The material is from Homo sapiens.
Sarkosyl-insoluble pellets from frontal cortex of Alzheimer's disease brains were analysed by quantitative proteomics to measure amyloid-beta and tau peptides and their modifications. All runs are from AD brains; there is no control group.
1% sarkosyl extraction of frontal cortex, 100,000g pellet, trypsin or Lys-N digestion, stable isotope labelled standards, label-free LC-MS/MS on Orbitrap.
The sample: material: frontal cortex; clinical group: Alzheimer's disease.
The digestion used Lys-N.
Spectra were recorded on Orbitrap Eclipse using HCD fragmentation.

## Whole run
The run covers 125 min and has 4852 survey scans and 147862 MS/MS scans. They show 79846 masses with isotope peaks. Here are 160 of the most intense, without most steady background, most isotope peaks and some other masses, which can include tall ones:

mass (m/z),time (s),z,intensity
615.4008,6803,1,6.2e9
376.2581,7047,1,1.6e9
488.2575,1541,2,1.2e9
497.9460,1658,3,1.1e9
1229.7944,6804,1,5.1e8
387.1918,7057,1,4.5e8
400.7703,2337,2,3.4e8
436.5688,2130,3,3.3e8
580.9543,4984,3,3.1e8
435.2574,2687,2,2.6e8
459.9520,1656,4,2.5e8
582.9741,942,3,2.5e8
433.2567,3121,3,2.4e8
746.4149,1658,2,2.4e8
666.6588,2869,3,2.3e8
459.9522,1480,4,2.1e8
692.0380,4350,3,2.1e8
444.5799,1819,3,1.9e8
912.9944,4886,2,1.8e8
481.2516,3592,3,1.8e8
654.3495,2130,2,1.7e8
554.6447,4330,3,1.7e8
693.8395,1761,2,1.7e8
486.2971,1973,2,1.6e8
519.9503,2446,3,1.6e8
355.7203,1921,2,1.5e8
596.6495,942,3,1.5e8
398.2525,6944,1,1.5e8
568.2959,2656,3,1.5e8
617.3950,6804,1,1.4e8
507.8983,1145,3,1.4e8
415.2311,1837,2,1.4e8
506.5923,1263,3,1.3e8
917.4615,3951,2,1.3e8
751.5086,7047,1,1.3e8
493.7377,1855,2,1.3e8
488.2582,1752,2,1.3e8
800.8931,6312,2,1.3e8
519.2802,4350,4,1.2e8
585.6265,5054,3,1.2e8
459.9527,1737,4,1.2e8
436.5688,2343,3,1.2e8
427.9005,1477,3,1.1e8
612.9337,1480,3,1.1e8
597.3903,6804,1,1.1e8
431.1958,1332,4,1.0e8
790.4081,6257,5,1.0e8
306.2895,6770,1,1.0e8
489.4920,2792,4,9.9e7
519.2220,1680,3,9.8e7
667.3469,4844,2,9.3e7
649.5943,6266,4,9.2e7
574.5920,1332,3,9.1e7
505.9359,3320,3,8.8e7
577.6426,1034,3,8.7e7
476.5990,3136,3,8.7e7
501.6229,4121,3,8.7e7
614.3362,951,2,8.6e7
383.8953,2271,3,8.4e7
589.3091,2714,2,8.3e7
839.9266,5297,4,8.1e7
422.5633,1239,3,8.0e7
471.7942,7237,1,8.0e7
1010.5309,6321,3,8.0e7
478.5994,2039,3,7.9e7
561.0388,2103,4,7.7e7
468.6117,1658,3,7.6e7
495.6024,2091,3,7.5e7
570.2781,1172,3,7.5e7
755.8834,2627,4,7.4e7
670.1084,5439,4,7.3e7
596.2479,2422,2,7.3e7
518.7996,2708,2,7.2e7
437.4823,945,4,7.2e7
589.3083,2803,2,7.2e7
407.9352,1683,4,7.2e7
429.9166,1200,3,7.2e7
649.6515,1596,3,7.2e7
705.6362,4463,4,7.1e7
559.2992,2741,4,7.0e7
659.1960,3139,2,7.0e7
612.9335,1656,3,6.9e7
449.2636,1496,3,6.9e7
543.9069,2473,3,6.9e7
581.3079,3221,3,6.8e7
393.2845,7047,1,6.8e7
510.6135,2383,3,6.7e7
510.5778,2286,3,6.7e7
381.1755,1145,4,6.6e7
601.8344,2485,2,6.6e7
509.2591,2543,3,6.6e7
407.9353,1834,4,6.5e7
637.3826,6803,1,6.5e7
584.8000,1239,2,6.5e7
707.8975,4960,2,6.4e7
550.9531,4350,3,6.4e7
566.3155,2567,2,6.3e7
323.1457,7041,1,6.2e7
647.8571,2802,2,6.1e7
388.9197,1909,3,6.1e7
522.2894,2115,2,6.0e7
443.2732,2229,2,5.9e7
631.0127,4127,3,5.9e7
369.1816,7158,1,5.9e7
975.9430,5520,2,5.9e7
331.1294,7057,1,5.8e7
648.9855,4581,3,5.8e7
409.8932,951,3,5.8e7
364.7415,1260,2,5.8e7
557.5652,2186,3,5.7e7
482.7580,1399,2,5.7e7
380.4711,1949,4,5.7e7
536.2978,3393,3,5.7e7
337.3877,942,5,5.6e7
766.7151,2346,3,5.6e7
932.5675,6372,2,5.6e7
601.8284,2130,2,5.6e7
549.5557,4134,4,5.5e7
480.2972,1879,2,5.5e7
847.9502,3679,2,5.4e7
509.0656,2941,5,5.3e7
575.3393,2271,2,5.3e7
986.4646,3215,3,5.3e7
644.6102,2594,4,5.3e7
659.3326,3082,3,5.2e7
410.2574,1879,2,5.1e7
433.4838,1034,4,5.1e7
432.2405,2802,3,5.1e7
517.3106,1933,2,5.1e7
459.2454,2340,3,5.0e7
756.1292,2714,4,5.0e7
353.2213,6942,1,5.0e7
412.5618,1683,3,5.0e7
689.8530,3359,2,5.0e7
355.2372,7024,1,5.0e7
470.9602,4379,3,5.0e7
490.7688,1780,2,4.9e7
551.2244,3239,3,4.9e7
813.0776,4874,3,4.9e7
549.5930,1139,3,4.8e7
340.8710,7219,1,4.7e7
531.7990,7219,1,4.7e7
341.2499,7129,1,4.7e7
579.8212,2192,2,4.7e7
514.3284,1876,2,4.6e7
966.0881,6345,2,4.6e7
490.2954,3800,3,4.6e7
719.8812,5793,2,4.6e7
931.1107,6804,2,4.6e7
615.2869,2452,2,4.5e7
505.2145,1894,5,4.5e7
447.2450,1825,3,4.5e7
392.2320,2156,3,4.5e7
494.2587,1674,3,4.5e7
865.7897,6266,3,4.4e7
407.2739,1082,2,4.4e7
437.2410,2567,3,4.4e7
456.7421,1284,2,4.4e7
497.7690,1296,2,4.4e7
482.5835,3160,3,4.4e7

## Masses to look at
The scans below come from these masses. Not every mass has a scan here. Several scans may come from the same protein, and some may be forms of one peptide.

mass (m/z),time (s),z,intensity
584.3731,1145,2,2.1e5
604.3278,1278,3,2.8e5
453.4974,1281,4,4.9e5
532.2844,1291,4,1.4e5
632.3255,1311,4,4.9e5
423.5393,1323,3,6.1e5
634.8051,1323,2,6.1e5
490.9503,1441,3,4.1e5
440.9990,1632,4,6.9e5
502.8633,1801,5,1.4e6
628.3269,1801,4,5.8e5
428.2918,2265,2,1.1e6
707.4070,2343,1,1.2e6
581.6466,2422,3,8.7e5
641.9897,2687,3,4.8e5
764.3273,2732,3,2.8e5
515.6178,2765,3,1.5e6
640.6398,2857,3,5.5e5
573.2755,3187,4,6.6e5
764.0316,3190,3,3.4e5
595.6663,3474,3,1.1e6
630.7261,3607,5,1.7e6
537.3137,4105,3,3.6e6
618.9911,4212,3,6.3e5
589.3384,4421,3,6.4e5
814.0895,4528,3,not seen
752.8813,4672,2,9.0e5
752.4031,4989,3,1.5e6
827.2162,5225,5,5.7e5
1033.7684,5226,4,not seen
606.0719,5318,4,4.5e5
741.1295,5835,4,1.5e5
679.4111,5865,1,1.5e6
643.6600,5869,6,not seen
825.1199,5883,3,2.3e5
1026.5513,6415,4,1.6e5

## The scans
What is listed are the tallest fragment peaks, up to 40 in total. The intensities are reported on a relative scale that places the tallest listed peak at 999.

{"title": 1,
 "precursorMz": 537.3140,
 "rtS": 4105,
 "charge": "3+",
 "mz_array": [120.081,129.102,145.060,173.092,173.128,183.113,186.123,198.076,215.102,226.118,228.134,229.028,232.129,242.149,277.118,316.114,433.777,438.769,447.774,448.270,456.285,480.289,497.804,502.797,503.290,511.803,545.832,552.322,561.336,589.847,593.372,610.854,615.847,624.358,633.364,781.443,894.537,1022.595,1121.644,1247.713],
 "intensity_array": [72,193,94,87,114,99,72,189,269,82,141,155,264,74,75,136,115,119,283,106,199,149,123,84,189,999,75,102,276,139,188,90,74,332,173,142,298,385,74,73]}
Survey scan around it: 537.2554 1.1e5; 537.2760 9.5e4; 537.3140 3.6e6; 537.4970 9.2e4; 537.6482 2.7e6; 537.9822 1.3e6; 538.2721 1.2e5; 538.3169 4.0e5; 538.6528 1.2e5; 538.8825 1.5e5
Peptide: KITHLSTLQVGSLNV (0.99)
Explained peaks:
232.129	y2
480.289	b4
593.372	b5
781.443	b7
894.537	b8
447.774	b8^2
1022.595	b9
511.803	b9^2
561.336	b10^2
589.847	b11^2
633.364	b12^2
215.102	y2-NH3
438.769	b8-H2O^2
502.797	b9-H2O^2
503.290	b9-NH3^2
552.322	b10-H2O^2
1247.713	b12-H2O
624.358	b12-H2O^2
145.060	internal GS
228.134	internal QV
242.149	internal LQ

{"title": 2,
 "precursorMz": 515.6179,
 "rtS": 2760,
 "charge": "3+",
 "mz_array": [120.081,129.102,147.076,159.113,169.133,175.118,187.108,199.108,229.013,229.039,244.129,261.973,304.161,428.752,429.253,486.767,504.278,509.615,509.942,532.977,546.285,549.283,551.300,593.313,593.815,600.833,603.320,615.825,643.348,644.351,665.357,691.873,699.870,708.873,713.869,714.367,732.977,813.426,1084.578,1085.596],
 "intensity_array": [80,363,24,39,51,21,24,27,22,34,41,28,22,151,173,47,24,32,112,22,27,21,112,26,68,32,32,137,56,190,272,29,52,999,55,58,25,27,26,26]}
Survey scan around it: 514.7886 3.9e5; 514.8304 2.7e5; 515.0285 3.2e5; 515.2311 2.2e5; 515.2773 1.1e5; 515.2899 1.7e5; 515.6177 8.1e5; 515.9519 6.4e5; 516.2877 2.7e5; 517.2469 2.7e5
Peptide: KSVESALRQLERE (0.99)
Explained peaks:
304.161	y2
546.285	y4
551.300	y9^2
615.825	y10^2
665.357	y11^2
708.873	y12^2
813.426	y6-NH3
1084.578	y9-NH3
699.870	y12-H2O^2
199.108	b2-NH3
509.615	prec-H2O^3
509.942	prec-NH3^3
159.113	internal SV-CO
187.108	internal SV

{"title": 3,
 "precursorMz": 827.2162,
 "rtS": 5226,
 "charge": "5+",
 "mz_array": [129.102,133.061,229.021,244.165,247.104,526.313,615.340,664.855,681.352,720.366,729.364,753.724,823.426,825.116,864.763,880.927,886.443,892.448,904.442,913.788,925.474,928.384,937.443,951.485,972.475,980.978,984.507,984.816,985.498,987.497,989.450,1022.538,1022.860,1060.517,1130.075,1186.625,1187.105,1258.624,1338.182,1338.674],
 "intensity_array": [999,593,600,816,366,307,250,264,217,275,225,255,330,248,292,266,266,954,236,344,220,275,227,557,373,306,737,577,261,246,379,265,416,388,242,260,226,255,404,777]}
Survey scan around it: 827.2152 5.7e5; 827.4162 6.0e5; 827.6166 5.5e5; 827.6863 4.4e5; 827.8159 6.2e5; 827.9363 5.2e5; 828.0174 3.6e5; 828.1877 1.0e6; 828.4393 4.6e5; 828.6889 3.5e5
Peptide: KQELTEKDATIASLEETNRTLTSDVANLANEKEELNN (0.90)
Explained peaks:
133.061	y1
247.104	y2
989.450	y8
880.927	y16^2
937.443	y17^2
729.364	b6
664.855	b12^2
1130.075	b20^2
753.724	b20^3
1186.625	b21^2
1338.182	b24^2
892.448	b24^3
925.474	b25^3
720.366	y13-H2O^2
1338.674	b24^2 isotope

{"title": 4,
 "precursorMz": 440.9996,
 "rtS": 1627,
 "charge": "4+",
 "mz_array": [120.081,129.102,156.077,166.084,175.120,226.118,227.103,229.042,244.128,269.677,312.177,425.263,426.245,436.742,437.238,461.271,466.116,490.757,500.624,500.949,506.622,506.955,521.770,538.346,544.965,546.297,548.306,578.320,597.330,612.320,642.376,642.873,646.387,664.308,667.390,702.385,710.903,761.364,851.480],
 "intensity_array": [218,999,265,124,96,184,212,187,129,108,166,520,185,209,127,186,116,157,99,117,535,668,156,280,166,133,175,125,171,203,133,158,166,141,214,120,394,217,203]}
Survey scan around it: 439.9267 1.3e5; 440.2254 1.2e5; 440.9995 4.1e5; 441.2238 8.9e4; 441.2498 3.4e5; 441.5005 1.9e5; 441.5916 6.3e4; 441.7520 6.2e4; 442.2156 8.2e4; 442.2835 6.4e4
Peptide: KDPEKRPTAAELLRH (0.99)
Explained peaks:
156.077	y1
312.177	y2
425.263	y3
538.346	y4
269.677	y4^2
667.390	y5
646.387	y11^2
710.903	y12^2
506.622	y13^3
544.965	y14^3
244.128	b2
851.480	b7
426.245	b7^2
612.320	b11^2
702.385	y12-NH3^2
226.118	b2-H2O
227.103	b2-NH3
436.742	prec-NH3^4
506.955	y13^3 isotope

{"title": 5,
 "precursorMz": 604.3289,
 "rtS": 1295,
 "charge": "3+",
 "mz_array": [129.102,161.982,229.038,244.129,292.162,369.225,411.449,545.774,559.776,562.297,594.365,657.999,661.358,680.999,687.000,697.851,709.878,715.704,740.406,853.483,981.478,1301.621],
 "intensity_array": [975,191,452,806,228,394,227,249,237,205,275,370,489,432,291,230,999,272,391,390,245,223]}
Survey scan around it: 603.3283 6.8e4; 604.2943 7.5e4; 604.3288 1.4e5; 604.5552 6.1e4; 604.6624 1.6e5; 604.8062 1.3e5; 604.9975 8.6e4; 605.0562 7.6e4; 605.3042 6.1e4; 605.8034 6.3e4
Peptide: KYTPPPHHIGKGEPRP (0.90)
Explained peaks:
369.225	y3
740.406	y7
853.483	y8
661.358	y12^2
709.878	y13^2
292.162	b2

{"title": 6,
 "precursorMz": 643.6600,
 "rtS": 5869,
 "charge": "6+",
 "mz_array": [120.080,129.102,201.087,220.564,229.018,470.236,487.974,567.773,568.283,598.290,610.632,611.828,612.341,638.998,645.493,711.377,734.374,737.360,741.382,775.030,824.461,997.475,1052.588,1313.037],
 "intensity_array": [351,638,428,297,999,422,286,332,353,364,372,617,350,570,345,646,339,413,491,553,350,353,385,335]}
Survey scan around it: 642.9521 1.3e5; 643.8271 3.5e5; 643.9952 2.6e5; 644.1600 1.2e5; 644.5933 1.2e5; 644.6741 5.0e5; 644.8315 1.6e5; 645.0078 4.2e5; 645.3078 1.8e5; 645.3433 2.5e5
Peptide: KFRPSDEHHPEVKADGYVDNLAEAVDLLLQHADK (0.60); alternatively another sequence or form (0.40)
Explained peaks:
470.236	y4
598.290	y5
711.377	y6
824.461	y7
1052.588	y9
997.475	b8
567.773	b9^2
129.102	y1-H2O
120.080	imm F

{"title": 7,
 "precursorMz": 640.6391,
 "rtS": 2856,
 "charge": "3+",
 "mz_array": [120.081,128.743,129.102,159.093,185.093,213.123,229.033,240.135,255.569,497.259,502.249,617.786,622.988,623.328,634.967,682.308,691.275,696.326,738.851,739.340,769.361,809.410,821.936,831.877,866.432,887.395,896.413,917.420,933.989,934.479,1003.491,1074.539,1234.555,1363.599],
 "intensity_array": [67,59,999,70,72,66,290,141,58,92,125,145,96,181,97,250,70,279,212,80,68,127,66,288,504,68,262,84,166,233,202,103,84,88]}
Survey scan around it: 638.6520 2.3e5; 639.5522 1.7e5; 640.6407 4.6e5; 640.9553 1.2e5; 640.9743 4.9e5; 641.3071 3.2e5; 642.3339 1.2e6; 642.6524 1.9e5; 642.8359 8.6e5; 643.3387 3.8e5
Peptide: KEWIEC[Carbamidomethyl]AHGIGYTRAE (0.99)
Explained peaks:
696.326	y6
809.410	y7
866.432	y8
1003.491	y9
502.249	y9^2
1074.539	y10
1234.555	y11
617.786	y11^2
1363.599	y12
682.308	y12^2
738.851	y13^2
831.877	y14^2
896.413	y15^2
917.420	b7
887.395	y15-H2O^2
240.135	b2-H2O
634.967	prec-NH3^3
159.093	imm W

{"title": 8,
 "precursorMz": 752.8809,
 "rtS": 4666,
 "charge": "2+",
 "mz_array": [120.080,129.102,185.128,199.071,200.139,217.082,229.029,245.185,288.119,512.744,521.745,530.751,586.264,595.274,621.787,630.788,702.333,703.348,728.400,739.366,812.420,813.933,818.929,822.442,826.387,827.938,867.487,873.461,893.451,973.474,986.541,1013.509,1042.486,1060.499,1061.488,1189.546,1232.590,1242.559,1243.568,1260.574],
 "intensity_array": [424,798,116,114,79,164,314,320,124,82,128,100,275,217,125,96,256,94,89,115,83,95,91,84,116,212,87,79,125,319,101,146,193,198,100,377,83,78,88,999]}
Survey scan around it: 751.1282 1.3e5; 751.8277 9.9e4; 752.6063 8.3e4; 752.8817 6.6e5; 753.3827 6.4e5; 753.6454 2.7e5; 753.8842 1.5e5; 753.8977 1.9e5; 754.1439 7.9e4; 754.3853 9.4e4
Peptide: KPAPDETSFSEALL (0.90)
Explained peaks:
245.185	y2
739.366	b7
826.387	b8
973.474	b9
1060.499	b10
530.751	b10^2
1189.546	b11
595.274	b11^2
1260.574	b12
630.788	b12^2
1042.486	b10-H2O
521.745	b10-H2O^2
586.264	b11-H2O^2
1242.559	b12-H2O
1243.568	b12-NH3
621.787	b12-H2O^2
185.128	internal AL
199.071	internal SE-H2O
217.082	internal SE
288.119	internal SEA
120.080	imm F

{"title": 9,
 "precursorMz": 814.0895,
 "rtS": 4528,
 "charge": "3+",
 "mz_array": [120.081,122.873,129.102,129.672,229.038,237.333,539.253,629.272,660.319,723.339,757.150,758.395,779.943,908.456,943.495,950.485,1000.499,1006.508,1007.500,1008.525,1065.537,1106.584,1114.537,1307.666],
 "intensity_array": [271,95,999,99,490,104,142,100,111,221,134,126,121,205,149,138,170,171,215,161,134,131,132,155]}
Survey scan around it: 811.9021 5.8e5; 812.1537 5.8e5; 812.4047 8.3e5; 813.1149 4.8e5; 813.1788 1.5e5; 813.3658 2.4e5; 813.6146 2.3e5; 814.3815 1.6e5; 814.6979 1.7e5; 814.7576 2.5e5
Peptide: KALEYAC[Carbamidomethyl]GIKAEVVGKPSPEFF (0.90)
Explained peaks:
539.253	y4
723.339	y6
908.456	y8
1006.508	b9
758.395	b14-NH3^2
120.081	imm F

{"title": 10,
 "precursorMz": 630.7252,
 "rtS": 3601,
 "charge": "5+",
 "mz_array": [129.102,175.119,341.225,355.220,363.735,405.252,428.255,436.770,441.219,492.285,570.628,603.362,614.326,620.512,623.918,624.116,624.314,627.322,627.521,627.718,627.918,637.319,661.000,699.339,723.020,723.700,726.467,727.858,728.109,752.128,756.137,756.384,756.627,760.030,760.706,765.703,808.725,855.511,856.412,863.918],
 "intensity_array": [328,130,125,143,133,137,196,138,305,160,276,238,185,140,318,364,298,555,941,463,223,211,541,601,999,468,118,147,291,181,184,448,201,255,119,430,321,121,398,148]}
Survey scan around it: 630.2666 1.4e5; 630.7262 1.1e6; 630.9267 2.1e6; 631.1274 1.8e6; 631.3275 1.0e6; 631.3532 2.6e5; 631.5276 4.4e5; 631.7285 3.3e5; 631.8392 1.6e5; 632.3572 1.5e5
Peptide: KIRSLQEQADAAEERAGTLQRELDHER (0.90)
Explained peaks:
175.119	y1
441.219	y3
570.628	y14^3
637.319	y16^3
661.000	y17^3
699.339	y18^3
723.020	y19^3
765.703	y20^3
808.725	y21^3
726.467	b6
363.735	b6^2
855.511	b7
428.255	b7^2
492.285	b8^2
355.220	b6-NH3^2
627.322	prec-NH3^5
627.521	prec-NH3^5 isotope
627.718	prec-NH3^5 2nd isotope
627.918	prec-NH3^5 3rd isotope

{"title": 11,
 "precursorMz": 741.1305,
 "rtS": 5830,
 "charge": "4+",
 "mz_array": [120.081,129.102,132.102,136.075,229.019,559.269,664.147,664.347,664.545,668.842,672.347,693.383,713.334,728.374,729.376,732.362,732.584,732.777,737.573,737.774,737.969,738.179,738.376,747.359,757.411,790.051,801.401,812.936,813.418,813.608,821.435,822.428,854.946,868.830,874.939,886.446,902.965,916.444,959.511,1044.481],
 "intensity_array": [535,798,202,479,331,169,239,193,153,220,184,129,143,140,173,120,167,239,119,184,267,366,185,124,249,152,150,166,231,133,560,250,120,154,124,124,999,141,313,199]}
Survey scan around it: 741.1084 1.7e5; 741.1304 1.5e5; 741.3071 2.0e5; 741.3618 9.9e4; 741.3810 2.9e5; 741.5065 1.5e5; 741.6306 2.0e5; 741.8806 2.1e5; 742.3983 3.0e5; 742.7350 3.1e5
Peptide: KSIDDLEDQLYQQLEQNRRLTNEL (0.90)
Explained peaks:
132.102	y1
693.383	y11^2
757.411	y12^2
821.435	y13^2
902.965	y14^2
959.511	y15^2
559.269	b5
672.347	b6
801.401	b7
916.444	b8
1044.481	b9
812.936	y13-NH3^2
136.075	imm Y

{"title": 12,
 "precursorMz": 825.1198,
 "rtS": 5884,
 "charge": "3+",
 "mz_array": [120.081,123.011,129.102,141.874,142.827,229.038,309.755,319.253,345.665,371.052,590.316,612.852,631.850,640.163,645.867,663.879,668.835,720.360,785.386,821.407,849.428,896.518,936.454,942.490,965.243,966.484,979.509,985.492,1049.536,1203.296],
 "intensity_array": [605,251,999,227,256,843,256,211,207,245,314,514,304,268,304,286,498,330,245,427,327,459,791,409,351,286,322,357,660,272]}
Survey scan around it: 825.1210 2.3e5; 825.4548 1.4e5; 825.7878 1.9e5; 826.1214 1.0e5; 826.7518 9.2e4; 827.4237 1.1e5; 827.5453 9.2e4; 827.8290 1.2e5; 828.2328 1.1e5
Peptide: KLQNLDALTNLTVLSMQSNRLT (0.90)
Explained peaks:
590.316	y5
849.428	y7
936.454	y8
1049.536	y9
896.518	b8
612.852	b11^2

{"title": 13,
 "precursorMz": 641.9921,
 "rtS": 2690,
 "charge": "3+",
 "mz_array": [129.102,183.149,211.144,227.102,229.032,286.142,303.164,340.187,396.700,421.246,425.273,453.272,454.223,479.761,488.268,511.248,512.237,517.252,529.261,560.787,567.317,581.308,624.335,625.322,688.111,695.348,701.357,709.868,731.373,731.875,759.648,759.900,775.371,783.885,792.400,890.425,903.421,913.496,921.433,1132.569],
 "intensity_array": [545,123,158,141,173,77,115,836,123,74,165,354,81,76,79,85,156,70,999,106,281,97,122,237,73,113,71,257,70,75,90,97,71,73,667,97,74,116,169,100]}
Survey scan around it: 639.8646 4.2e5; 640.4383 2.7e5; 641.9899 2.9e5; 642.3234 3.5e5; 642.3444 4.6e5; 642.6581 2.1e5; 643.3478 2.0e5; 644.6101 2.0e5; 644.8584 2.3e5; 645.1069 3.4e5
Peptide: KFDAKGNEIEPNFSATR (0.90)
Explained peaks:
581.308	y5
695.348	y6
792.400	y7
396.700	y7^2
921.433	y8
731.875	y13^2
890.425	b8
1132.569	b10
775.371	y7-NH3
903.421	y8-H2O
340.187	internal IEP

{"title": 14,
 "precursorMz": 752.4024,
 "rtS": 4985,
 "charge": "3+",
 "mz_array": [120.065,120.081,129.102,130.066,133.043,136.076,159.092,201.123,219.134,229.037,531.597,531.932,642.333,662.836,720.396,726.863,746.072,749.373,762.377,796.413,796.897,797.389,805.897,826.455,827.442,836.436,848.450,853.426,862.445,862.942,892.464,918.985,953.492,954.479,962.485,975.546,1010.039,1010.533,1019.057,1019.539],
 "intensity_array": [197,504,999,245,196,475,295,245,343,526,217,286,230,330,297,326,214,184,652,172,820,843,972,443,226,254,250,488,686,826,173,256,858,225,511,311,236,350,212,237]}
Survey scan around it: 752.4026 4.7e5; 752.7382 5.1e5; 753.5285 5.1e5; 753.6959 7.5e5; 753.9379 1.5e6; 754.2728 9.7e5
Peptide: KRNQDLAPNSAEQASILSLVT (0.99)
Explained peaks:
120.065	y1
219.134	y2
642.333	b5
826.455	b7
662.836	b12^2
726.863	b13^2
762.377	b14^2
805.897	b15^2
862.445	b16^2
918.985	b17^2
962.485	b18^2
201.123	y2-H2O
1019.539	b9-H2O
796.897	b15-H2O^2
797.389	b15-NH3^2
853.426	b16-H2O^2
953.492	b18-H2O^2
1010.039	b19-H2O^2
1010.533	b19-NH3^2
862.942	b16^2 isotope

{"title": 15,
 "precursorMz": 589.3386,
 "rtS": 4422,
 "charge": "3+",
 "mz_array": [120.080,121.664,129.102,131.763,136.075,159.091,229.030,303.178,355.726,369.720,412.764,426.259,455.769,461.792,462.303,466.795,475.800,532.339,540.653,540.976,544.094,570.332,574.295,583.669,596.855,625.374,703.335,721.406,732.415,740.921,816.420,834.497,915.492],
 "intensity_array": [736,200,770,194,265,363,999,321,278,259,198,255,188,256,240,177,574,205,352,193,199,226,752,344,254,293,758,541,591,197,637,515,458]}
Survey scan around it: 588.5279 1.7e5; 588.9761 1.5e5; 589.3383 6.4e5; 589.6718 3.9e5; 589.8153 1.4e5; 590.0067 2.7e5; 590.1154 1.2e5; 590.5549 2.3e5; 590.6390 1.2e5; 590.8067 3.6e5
Peptide: [Acetyl]-AARRGALIVLEGVDRAG (0.90)
Explained peaks:
303.178	y3
574.295	y6
703.335	y7
816.420	y8
915.492	y9
369.720	b7^2
426.259	b8^2
475.800	b9^2
532.339	b10^2
596.855	b11^2
625.374	b12^2
732.415	b14^2
721.406	b7-NH3
834.497	b8-NH3
466.795	b9-H2O^2
583.669	prec-NH3^3

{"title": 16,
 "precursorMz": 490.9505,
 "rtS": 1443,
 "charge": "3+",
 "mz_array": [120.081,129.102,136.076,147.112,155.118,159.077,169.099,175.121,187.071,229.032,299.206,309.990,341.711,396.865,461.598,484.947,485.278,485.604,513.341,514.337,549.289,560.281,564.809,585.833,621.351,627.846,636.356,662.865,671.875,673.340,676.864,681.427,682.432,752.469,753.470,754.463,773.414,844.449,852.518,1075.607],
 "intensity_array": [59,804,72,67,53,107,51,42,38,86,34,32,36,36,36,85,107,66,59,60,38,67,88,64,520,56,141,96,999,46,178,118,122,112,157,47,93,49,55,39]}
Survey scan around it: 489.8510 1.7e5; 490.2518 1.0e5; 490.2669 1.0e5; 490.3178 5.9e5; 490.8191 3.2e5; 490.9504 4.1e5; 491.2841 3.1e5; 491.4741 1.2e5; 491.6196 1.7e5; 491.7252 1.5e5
Peptide: KTLQRAPTISERA (0.90)
Explained peaks:
773.414	y7
844.449	y8
564.809	y10^2
621.351	y11^2
671.875	y12^2
662.865	y12-H2O^2
484.947	prec-H2O^3
485.278	prec-NH3^3
Likely also present: KVAPAPAVVK, charge 2, m/z 490.32; its peaks: y1 147.112, b3 299.206, y5 513.341, y7 681.427, y8 752.469

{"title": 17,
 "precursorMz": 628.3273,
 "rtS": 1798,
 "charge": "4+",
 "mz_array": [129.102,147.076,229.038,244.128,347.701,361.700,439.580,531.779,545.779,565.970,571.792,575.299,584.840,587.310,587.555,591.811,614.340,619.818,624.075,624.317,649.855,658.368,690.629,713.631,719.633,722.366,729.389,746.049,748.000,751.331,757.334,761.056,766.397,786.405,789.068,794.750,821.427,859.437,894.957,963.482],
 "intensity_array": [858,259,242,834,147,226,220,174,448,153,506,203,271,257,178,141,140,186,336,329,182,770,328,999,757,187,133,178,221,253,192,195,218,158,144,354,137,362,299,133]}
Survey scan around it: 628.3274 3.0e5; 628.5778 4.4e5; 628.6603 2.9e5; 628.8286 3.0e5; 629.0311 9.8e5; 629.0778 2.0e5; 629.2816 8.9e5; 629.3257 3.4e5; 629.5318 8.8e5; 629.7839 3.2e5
Peptide: KTVQQHAGETDPVTTMRAVRRE (0.90)
Explained peaks:
658.368	y11^2
766.397	y13^2
859.437	y15^2
894.957	y16^2
963.482	y17^2
761.056	y20^3
794.750	y21^3
361.700	b6^2
649.855	y11-NH3^2
531.779	b10-H2O^2
624.075	prec-NH3^4

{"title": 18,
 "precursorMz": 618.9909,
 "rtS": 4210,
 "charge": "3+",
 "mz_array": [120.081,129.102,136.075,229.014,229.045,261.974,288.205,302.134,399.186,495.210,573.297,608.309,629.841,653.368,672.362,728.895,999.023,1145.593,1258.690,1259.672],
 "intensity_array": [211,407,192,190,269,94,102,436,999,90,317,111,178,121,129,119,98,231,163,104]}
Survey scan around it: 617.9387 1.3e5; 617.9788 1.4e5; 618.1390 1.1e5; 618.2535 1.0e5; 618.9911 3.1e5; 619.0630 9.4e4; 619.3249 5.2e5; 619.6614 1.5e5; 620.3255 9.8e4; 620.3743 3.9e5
Peptide: KRDPGVITYDLPTPPGE (0.90)
Explained peaks:
302.134	y3
399.186	y4
653.368	b6
1145.593	b10
573.297	b10^2
1258.690	b11
629.841	b11^2
728.895	b13^2
136.075	imm Y

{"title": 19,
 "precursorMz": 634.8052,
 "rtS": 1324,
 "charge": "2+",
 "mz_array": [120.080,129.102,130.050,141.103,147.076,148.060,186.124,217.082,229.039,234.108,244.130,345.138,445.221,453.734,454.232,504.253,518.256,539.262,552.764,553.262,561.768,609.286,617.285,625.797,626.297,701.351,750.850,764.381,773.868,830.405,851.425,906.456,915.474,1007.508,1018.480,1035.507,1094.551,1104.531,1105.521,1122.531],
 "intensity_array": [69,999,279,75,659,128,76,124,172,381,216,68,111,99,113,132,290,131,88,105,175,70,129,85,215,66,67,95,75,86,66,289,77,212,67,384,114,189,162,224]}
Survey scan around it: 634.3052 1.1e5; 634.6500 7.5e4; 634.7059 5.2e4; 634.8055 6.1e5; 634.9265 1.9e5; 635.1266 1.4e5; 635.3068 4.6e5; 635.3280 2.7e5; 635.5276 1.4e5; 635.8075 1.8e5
Peptide: KVRFC[Carbamidomethyl]TNESQ (0.90)
Explained peaks:
147.076	y1
234.108	y2
906.456	b7
453.734	b7^2
1035.507	b8
518.256	b8^2
1122.531	b9
561.768	b9^2
130.050	y1-NH3
217.082	y2-NH3
345.138	y3-H2O
445.221	b7-NH3^2
1018.480	b8-NH3
1104.531	b9-H2O
1105.521	b9-NH3
552.764	b9-H2O^2
553.262	b9-NH3^2
1007.508	a8
625.797	prec-H2O^2
626.297	prec-NH3^2
120.080	imm F
454.232	b7^2 isotope

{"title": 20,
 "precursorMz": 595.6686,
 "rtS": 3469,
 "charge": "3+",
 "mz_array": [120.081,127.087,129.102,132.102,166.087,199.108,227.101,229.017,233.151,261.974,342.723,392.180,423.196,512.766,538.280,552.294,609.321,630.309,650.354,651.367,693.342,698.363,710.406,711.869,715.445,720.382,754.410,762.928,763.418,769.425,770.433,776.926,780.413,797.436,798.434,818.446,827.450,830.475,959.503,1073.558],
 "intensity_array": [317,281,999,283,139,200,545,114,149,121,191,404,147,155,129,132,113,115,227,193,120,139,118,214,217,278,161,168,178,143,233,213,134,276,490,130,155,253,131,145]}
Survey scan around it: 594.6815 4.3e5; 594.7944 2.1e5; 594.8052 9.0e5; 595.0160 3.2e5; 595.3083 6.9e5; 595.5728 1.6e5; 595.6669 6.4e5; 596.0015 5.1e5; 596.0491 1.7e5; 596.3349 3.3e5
Peptide: KQKDVLNEDVRNLTL (0.99)
Explained peaks:
132.102	y1
233.151	y2
715.445	y6
830.475	y7
1073.558	y9
720.382	b12^2
776.926	b13^2
827.450	b14^2
120.081	b2-H2O^2
711.869	b12-NH3^2
818.446	b14-H2O^2

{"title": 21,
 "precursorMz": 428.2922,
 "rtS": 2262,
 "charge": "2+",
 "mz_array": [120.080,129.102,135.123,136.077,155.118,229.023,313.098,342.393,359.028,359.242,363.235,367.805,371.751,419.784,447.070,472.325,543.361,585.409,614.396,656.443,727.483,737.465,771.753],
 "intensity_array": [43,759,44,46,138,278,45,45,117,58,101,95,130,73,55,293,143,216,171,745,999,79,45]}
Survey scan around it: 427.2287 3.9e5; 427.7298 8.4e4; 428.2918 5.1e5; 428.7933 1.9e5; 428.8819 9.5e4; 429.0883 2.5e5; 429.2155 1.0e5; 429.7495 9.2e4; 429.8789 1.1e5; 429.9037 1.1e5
Peptide: KAAILARI (0.60); alternatively KAALLLRA (0.35)
Different peptides fit this precursor.
Explained peaks (first sequence):
359.242	y3
472.325	y4
585.409	y5
656.443	y6
727.483	y7
419.784	prec-NH3^2

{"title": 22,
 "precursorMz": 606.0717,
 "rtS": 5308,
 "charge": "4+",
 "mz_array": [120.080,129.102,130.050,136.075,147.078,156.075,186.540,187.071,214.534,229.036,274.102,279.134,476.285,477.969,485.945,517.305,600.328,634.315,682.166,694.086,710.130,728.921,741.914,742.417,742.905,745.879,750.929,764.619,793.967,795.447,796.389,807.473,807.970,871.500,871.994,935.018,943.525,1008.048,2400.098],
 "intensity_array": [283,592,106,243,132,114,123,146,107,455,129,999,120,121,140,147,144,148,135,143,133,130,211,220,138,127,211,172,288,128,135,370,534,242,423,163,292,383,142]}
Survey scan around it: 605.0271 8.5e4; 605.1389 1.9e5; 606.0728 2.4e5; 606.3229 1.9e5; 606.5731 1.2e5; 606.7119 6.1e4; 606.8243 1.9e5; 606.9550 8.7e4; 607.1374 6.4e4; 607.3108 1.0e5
Peptide: KRFGLNIDRWLTIQSGEQPY (0.90)
Explained peaks:
279.134	y2
750.929	b12^2
807.473	b13^2
871.500	b14^2
943.525	b16^2
1008.048	b17^2
741.914	b12-H2O^2
742.417	b12-NH3^2
935.018	b16-NH3^2
187.071	internal GE
274.102	internal SGE
120.080	imm F
136.075	imm Y
807.970	b13^2 isotope
871.994	b14^2 isotope

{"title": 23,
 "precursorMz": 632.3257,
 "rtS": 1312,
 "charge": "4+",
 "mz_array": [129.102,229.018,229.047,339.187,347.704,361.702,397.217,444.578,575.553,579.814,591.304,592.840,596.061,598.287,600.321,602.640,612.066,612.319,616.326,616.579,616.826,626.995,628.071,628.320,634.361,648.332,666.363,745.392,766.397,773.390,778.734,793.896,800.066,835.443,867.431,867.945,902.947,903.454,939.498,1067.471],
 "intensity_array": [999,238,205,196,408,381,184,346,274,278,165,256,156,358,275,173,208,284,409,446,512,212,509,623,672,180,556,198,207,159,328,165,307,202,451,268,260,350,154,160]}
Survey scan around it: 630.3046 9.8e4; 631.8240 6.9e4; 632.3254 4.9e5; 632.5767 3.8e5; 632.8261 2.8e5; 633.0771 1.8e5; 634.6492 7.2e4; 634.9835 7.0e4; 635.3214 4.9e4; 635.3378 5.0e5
Compared with scan 17, the neutral mass is about 15.99 Da heavier. Recurring here: that scan's b6^2. Shifted by that mass, divided by the ion's charge: scan 17's y11^2 to 666.363, y15^2 to 867.431, y16^2 to 902.947, y21^3 to 800.066.
Peptide: KTVQQHAGETDPVTTM[Oxidation]RAVRRE (0.60); alternatively another sequence or form (0.40)
Explained peaks:
666.363	y11^2
444.578	y11^3
867.431	y15^2
902.947	y16^2
800.066	y21^3
361.702	b6^2
397.217	b7^2
598.287	b11^2
634.361	y11-CH4SO^2
616.326	prec-CH4SO^4
628.071	prec-NH3^4
616.579	prec-CH4SO^4 isotope
616.826	prec-CH4SO^4 2nd isotope
628.320	prec-NH3^4 isotope
903.454	y16^2 isotope

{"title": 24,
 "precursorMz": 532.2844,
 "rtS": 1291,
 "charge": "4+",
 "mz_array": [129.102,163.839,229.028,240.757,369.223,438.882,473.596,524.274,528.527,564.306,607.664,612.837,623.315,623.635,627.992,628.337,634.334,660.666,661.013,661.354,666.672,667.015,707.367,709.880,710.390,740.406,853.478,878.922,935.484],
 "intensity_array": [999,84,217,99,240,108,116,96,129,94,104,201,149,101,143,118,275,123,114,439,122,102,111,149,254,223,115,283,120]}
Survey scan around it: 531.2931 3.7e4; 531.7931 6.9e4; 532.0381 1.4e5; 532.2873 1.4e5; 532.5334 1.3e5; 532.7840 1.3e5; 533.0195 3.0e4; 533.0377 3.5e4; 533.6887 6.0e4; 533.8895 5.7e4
Peptide: KEGKYTPPPHHIGKGEPRP picked at isotope +1 (0.90)
Explained peaks:
369.223	y3
740.406	y7
853.478	y8
564.306	y10^2
612.837	y11^2
661.354	y12^2
709.880	y13^2
473.596	y13^3
707.367	b6

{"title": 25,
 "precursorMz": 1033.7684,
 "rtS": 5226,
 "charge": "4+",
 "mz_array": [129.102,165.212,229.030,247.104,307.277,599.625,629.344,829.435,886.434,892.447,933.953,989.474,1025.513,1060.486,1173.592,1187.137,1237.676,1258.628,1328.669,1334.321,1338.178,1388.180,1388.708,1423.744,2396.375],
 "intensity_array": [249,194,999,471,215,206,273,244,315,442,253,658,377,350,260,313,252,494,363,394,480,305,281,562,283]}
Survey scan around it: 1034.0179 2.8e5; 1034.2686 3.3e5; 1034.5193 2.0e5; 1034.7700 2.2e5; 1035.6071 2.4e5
The same neutral mass as scan 3, in a different charge state and at about the same time. Recurring here: scan 3's b24^2, b24^3 and y2.
Peptide: KQELTEKDATIASLEETNRTLTSDVANLANEKEELNN (0.60); alternatively another sequence or form (0.40)
Explained peaks:
247.104	y2
1060.486	y9
1173.592	y10
629.344	b11^2
829.435	b15^2
1338.178	b24^2
892.447	b24^3
1025.513	b9-H2O

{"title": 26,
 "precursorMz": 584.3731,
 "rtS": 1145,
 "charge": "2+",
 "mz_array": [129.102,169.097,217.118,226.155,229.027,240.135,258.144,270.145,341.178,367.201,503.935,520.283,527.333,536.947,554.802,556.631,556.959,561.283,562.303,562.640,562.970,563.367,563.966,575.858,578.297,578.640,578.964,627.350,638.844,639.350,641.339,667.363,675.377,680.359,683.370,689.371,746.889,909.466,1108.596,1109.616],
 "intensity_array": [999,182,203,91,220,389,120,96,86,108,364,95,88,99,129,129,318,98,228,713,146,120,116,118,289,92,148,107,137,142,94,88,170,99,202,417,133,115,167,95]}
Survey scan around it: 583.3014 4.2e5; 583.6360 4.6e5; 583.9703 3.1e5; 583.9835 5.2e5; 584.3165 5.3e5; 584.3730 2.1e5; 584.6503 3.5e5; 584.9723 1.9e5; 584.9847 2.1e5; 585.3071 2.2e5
Peptide: none found

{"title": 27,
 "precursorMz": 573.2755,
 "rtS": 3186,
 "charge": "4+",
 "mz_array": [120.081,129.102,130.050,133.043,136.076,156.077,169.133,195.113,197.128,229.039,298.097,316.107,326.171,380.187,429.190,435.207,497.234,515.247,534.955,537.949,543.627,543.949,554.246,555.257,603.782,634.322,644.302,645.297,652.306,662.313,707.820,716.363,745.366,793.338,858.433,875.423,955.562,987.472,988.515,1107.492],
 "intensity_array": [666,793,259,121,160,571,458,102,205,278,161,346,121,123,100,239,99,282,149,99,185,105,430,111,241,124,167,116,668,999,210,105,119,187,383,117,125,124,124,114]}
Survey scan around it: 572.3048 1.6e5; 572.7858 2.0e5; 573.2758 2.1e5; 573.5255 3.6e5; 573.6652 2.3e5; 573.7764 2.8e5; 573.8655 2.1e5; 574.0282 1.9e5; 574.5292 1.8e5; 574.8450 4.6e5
Peptide: KEQEFPVEPVGEKSNYIC[Carbamidomethyl]H (0.99)
Explained peaks:
156.077	y1
316.107	y2
429.190	y3
793.338	y6
1107.492	y9
554.246	y9^2
603.782	y10^2
652.306	y11^2
435.207	y11^3
515.247	b4
662.313	b5
380.187	b6^2
858.433	b7
987.472	b8
298.097	y2-H2O
707.820	y12-H2O^2
497.234	b4-H2O
644.302	b5-H2O
634.322	a5
169.133	internal PV-CO
197.128	internal PV
326.171	internal PVE
120.081	imm F
133.043	imm C(cam)
136.076	imm Y

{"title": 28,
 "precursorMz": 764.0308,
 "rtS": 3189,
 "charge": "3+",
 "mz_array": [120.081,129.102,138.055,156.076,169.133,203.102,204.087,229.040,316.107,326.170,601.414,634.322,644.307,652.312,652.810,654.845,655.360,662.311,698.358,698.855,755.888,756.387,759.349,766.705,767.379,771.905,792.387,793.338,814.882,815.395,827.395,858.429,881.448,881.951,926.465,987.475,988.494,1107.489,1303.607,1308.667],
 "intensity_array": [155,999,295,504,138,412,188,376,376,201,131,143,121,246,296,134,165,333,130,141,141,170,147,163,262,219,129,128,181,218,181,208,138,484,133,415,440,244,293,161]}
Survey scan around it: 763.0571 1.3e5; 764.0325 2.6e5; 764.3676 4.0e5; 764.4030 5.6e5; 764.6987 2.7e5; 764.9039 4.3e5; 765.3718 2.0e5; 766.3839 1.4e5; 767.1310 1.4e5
The same neutral mass as scan 27, at another charge and at about the same time. Recurring here: that scan's b5, b7, b8, y1, y2, y6, y9 and y11^2.
Peptide: KEQEFPVEPVGEKSNYIC[Carbamidomethyl]H (0.90)
Explained peaks:
156.076	y1
316.107	y2
793.338	y6
1107.489	y9
1303.607	y11
652.312	y11^2
814.882	y14^2
662.311	b5
858.429	b7
987.475	b8
644.307	b5-H2O
634.322	a5
326.170	internal PVE
120.081	imm F
652.810	y11^2 isotope

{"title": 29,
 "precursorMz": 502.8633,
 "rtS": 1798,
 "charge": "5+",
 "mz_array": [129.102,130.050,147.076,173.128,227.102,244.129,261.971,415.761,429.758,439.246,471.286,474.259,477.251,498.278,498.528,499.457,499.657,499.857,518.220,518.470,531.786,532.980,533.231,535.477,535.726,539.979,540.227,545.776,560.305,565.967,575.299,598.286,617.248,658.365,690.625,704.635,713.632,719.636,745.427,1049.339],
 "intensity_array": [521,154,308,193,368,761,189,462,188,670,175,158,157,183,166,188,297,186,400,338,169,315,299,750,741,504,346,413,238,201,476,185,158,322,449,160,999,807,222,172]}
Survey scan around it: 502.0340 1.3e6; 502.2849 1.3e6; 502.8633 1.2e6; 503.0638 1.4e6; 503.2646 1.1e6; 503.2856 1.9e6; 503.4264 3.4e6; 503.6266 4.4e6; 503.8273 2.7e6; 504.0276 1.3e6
Peptide: KTVQQHAGETDPVTTMRAVRRE (0.60); alternatively another sequence or form (0.40)
Explained peaks:
560.305	y9^2
658.365	y11^2
439.246	y11^3
598.286	b11^2
130.050	y1-H2O
499.457	prec-NH3^5
499.657	prec-NH3^5 isotope
499.857	prec-NH3^5 2nd isotope

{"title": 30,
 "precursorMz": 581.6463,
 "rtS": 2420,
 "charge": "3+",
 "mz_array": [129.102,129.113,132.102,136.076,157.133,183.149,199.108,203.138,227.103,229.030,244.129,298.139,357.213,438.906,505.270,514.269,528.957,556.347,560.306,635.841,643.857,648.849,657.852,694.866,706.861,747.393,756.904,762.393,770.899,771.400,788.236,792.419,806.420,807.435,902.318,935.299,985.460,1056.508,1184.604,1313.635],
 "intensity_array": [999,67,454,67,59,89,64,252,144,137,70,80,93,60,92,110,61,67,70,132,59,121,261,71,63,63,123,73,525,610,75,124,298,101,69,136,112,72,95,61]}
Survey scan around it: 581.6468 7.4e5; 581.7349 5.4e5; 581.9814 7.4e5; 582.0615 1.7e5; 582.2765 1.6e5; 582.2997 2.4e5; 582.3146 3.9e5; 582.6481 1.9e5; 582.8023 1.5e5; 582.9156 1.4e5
Peptide: KVEAKGDTDRLTPEAL (0.90)
Explained peaks:
132.102	y1
203.138	y2
357.213	b3
556.347	b5
657.852	b12^2
770.899	b14^2
806.420	b15^2
648.849	b12-H2O^2
762.393	b14-NH3^2
298.139	internal PEA
129.113	imm R
771.400	b14^2 isotope

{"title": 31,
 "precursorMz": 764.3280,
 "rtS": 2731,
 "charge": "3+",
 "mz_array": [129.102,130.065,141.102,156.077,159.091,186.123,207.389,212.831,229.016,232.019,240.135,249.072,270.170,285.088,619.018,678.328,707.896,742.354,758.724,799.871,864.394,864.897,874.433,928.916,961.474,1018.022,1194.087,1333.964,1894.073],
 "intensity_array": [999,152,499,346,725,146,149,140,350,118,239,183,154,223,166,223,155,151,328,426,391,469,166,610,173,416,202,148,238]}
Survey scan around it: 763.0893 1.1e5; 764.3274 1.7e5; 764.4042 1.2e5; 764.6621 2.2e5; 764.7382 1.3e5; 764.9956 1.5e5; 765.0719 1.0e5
Peptide: KGAAAEIREQGDGAEDEEWDD (0.90)
Explained peaks:
249.072	y2
186.123	b2
742.354	b15^2
799.871	b16^2
864.394	b17^2
928.916	b18^2
240.135	b3-NH3
159.091	imm W
864.897	b17^2 isotope

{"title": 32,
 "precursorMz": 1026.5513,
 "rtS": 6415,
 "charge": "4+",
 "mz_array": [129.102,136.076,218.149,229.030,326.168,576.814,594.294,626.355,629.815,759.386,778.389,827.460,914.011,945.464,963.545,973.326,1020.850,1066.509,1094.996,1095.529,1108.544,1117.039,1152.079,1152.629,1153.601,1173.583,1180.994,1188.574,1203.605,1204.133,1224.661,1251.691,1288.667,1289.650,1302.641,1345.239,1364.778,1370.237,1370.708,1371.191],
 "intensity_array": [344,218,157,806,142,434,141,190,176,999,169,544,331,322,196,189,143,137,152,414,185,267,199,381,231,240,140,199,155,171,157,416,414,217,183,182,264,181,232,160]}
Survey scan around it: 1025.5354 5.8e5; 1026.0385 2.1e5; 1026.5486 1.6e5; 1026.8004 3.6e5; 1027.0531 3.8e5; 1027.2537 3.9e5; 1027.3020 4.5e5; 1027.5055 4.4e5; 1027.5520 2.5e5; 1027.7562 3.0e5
Peptide: KSLGNVIDPLDVIYGISLQGLHNQLLNSNLDPSEVEKA (0.90)
Explained peaks:
218.149	y2
759.386	y7
1188.574	y11
1203.605	y22^2
1288.667	y24^2
827.460	b8
1152.629	b11
576.814	b11^2
1251.691	b12
626.355	b12^2
1364.778	b13
945.464	y17-H2O^2
326.168	internal IDP
136.076	imm Y

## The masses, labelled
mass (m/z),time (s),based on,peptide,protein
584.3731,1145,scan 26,not assigned,-
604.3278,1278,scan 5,KYTPPPHHIGKGEPRP,NDUFS5
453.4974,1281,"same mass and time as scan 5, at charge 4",KYTPPPHHIGKGEPRP,NDUFS5
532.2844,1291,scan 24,KEGKYTPPPHHIGKGEPRP picked at isotope +1,NDUFS5
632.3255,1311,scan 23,KTVQQHAGETDPVTTM[Oxidation]RAVRRE (uncertain),"HAGH, if the peptide is right"
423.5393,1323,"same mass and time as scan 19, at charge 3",KVRFC[Carbamidomethyl]TNESQ,LHPP
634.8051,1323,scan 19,KVRFC[Carbamidomethyl]TNESQ,LHPP
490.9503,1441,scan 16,KTLQRAPTISERA,OXSR1
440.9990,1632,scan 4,KDPEKRPTAAELLRH,OXSR1
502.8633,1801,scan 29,KTVQQHAGETDPVTTMRAVRRE (uncertain),"HAGH, if the peptide is right"
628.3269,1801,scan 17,KTVQQHAGETDPVTTMRAVRRE,HAGH
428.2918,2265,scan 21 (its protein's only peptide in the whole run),KAAILARI (uncertain),"SCD, if the peptide is right (rests on one peptide)"
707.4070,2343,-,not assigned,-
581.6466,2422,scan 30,KVEAKGDTDRLTPEAL,ARPIN
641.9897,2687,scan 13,KFDAKGNEIEPNFSATR,ARPIN
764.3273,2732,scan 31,KGAAAEIREQGDGAEDEEWDD,ARPIN
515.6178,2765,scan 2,KSVESALRQLERE,ROCK2
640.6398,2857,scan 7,KEWIEC[Carbamidomethyl]AHGIGYTRAE,NDUFS5
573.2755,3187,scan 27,KEQEFPVEPVGEKSNYIC[Carbamidomethyl]H,ROCK2
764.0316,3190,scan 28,KEQEFPVEPVGEKSNYIC[Carbamidomethyl]H,ROCK2
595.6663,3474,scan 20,KQKDVLNEDVRNLTL,ROCK2
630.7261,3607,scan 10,KIRSLQEQADAAEERAGTLQRELDHER,TPM1
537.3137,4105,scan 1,KITHLSTLQVGSLNV,HAGH
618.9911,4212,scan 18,KRDPGVITYDLPTPPGE,VARS1
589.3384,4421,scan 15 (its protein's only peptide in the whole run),[Acetyl]-AARRGALIVLEGVDRAG,DTYMK (rests on one peptide)
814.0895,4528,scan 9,KALEYAC[Carbamidomethyl]GIKAEVVGKPSPEFF,LHPP
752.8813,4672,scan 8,KPAPDETSFSEALL,ILF2
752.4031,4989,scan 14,KRNQDLAPNSAEQASILSLVT,ILF2
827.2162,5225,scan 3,KQELTEKDATIASLEETNRTLTSDVANLANEKEELNN,ROCK2
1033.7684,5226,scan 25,KQELTEKDATIASLEETNRTLTSDVANLANEKEELNN (uncertain),"ROCK2, if the peptide is right"
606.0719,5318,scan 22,KRFGLNIDRWLTIQSGEQPY,NDUFS5
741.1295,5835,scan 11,KSIDDLEDQLYQQLEQNRRLTNEL,TPM1
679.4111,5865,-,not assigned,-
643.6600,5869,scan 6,KFRPSDEHHPEVKADGYVDNLAEAVDLLLQHADK (uncertain),"LHPP, if the peptide is right"
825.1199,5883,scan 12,KLQNLDALTNLTVLSMQSNRLT,PPP1R7
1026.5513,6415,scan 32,KSLGNVIDPLDVIYGISLQGLHNQLLNSNLDPSEVEKA,VARS1

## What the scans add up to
- Scans 1 and 17: 2 peptides of Hydroxyacylglutathione hydrolase, mitochondrial (HAGH, Q16775). These scans cover residues 136-150 and 278-299 of its 308 residues. Scans 23 and 29 may belong here too.
- Scans 2, 3, 20, 27 and 28: 4 peptides of Rho-associated protein kinase 2 (ROCK2, O75116). These scans cover residues 492-504, 780-794, 958-994 and 1240-1258 of its 1388 residues. Scan 25 may belong here too.
- Scans 4 and 16: 2 peptides of Serine/threonine-protein kinase OSR1 (OXSR1, O95747). These scans cover residues 274-288 and 303-315 of its 527 residues.
- Scans 5, 7, 22 and 24: 4 peptides of NADH dehydrogenase [ubiquinone] iron-sulfur protein 5 (NDUFS5, O43920). These scans cover residues 8-27, 38-53 and 88-106 of its 106 residues.
- Scans 8 and 14: 2 peptides of Interleukin enhancer-binding factor 2 (ILF2, Q12905). These scans cover residues 45-79 of its 390 residues.
- Scans 9 and 19: 2 peptides of Phospholysine phosphohistidine inorganic pyrophosphate phosphatase (LHPP, Q9H008). These scans cover residues 49-58 and 174-195 of its 270 residues. Scan 6 may belong here too.
- Scans 10 and 11: 2 peptides of Isoform 5 of Tropomyosin alpha-1 chain (TPM1, P09493-5). These scans cover residues 13-39 and 215-238 of its 245 residues.
- Scans 13, 30 and 31: 3 peptides of Arpin (ARPIN, Q7Z6K5). These scans cover residues 73-89, 101-116 and 206-226 of its 226 residues.
- Scans 18 and 32: 2 peptides of Valine--tRNA ligase (VARS1, P26640). These scans cover residues 272-288 and 865-902 of its 1264 residues.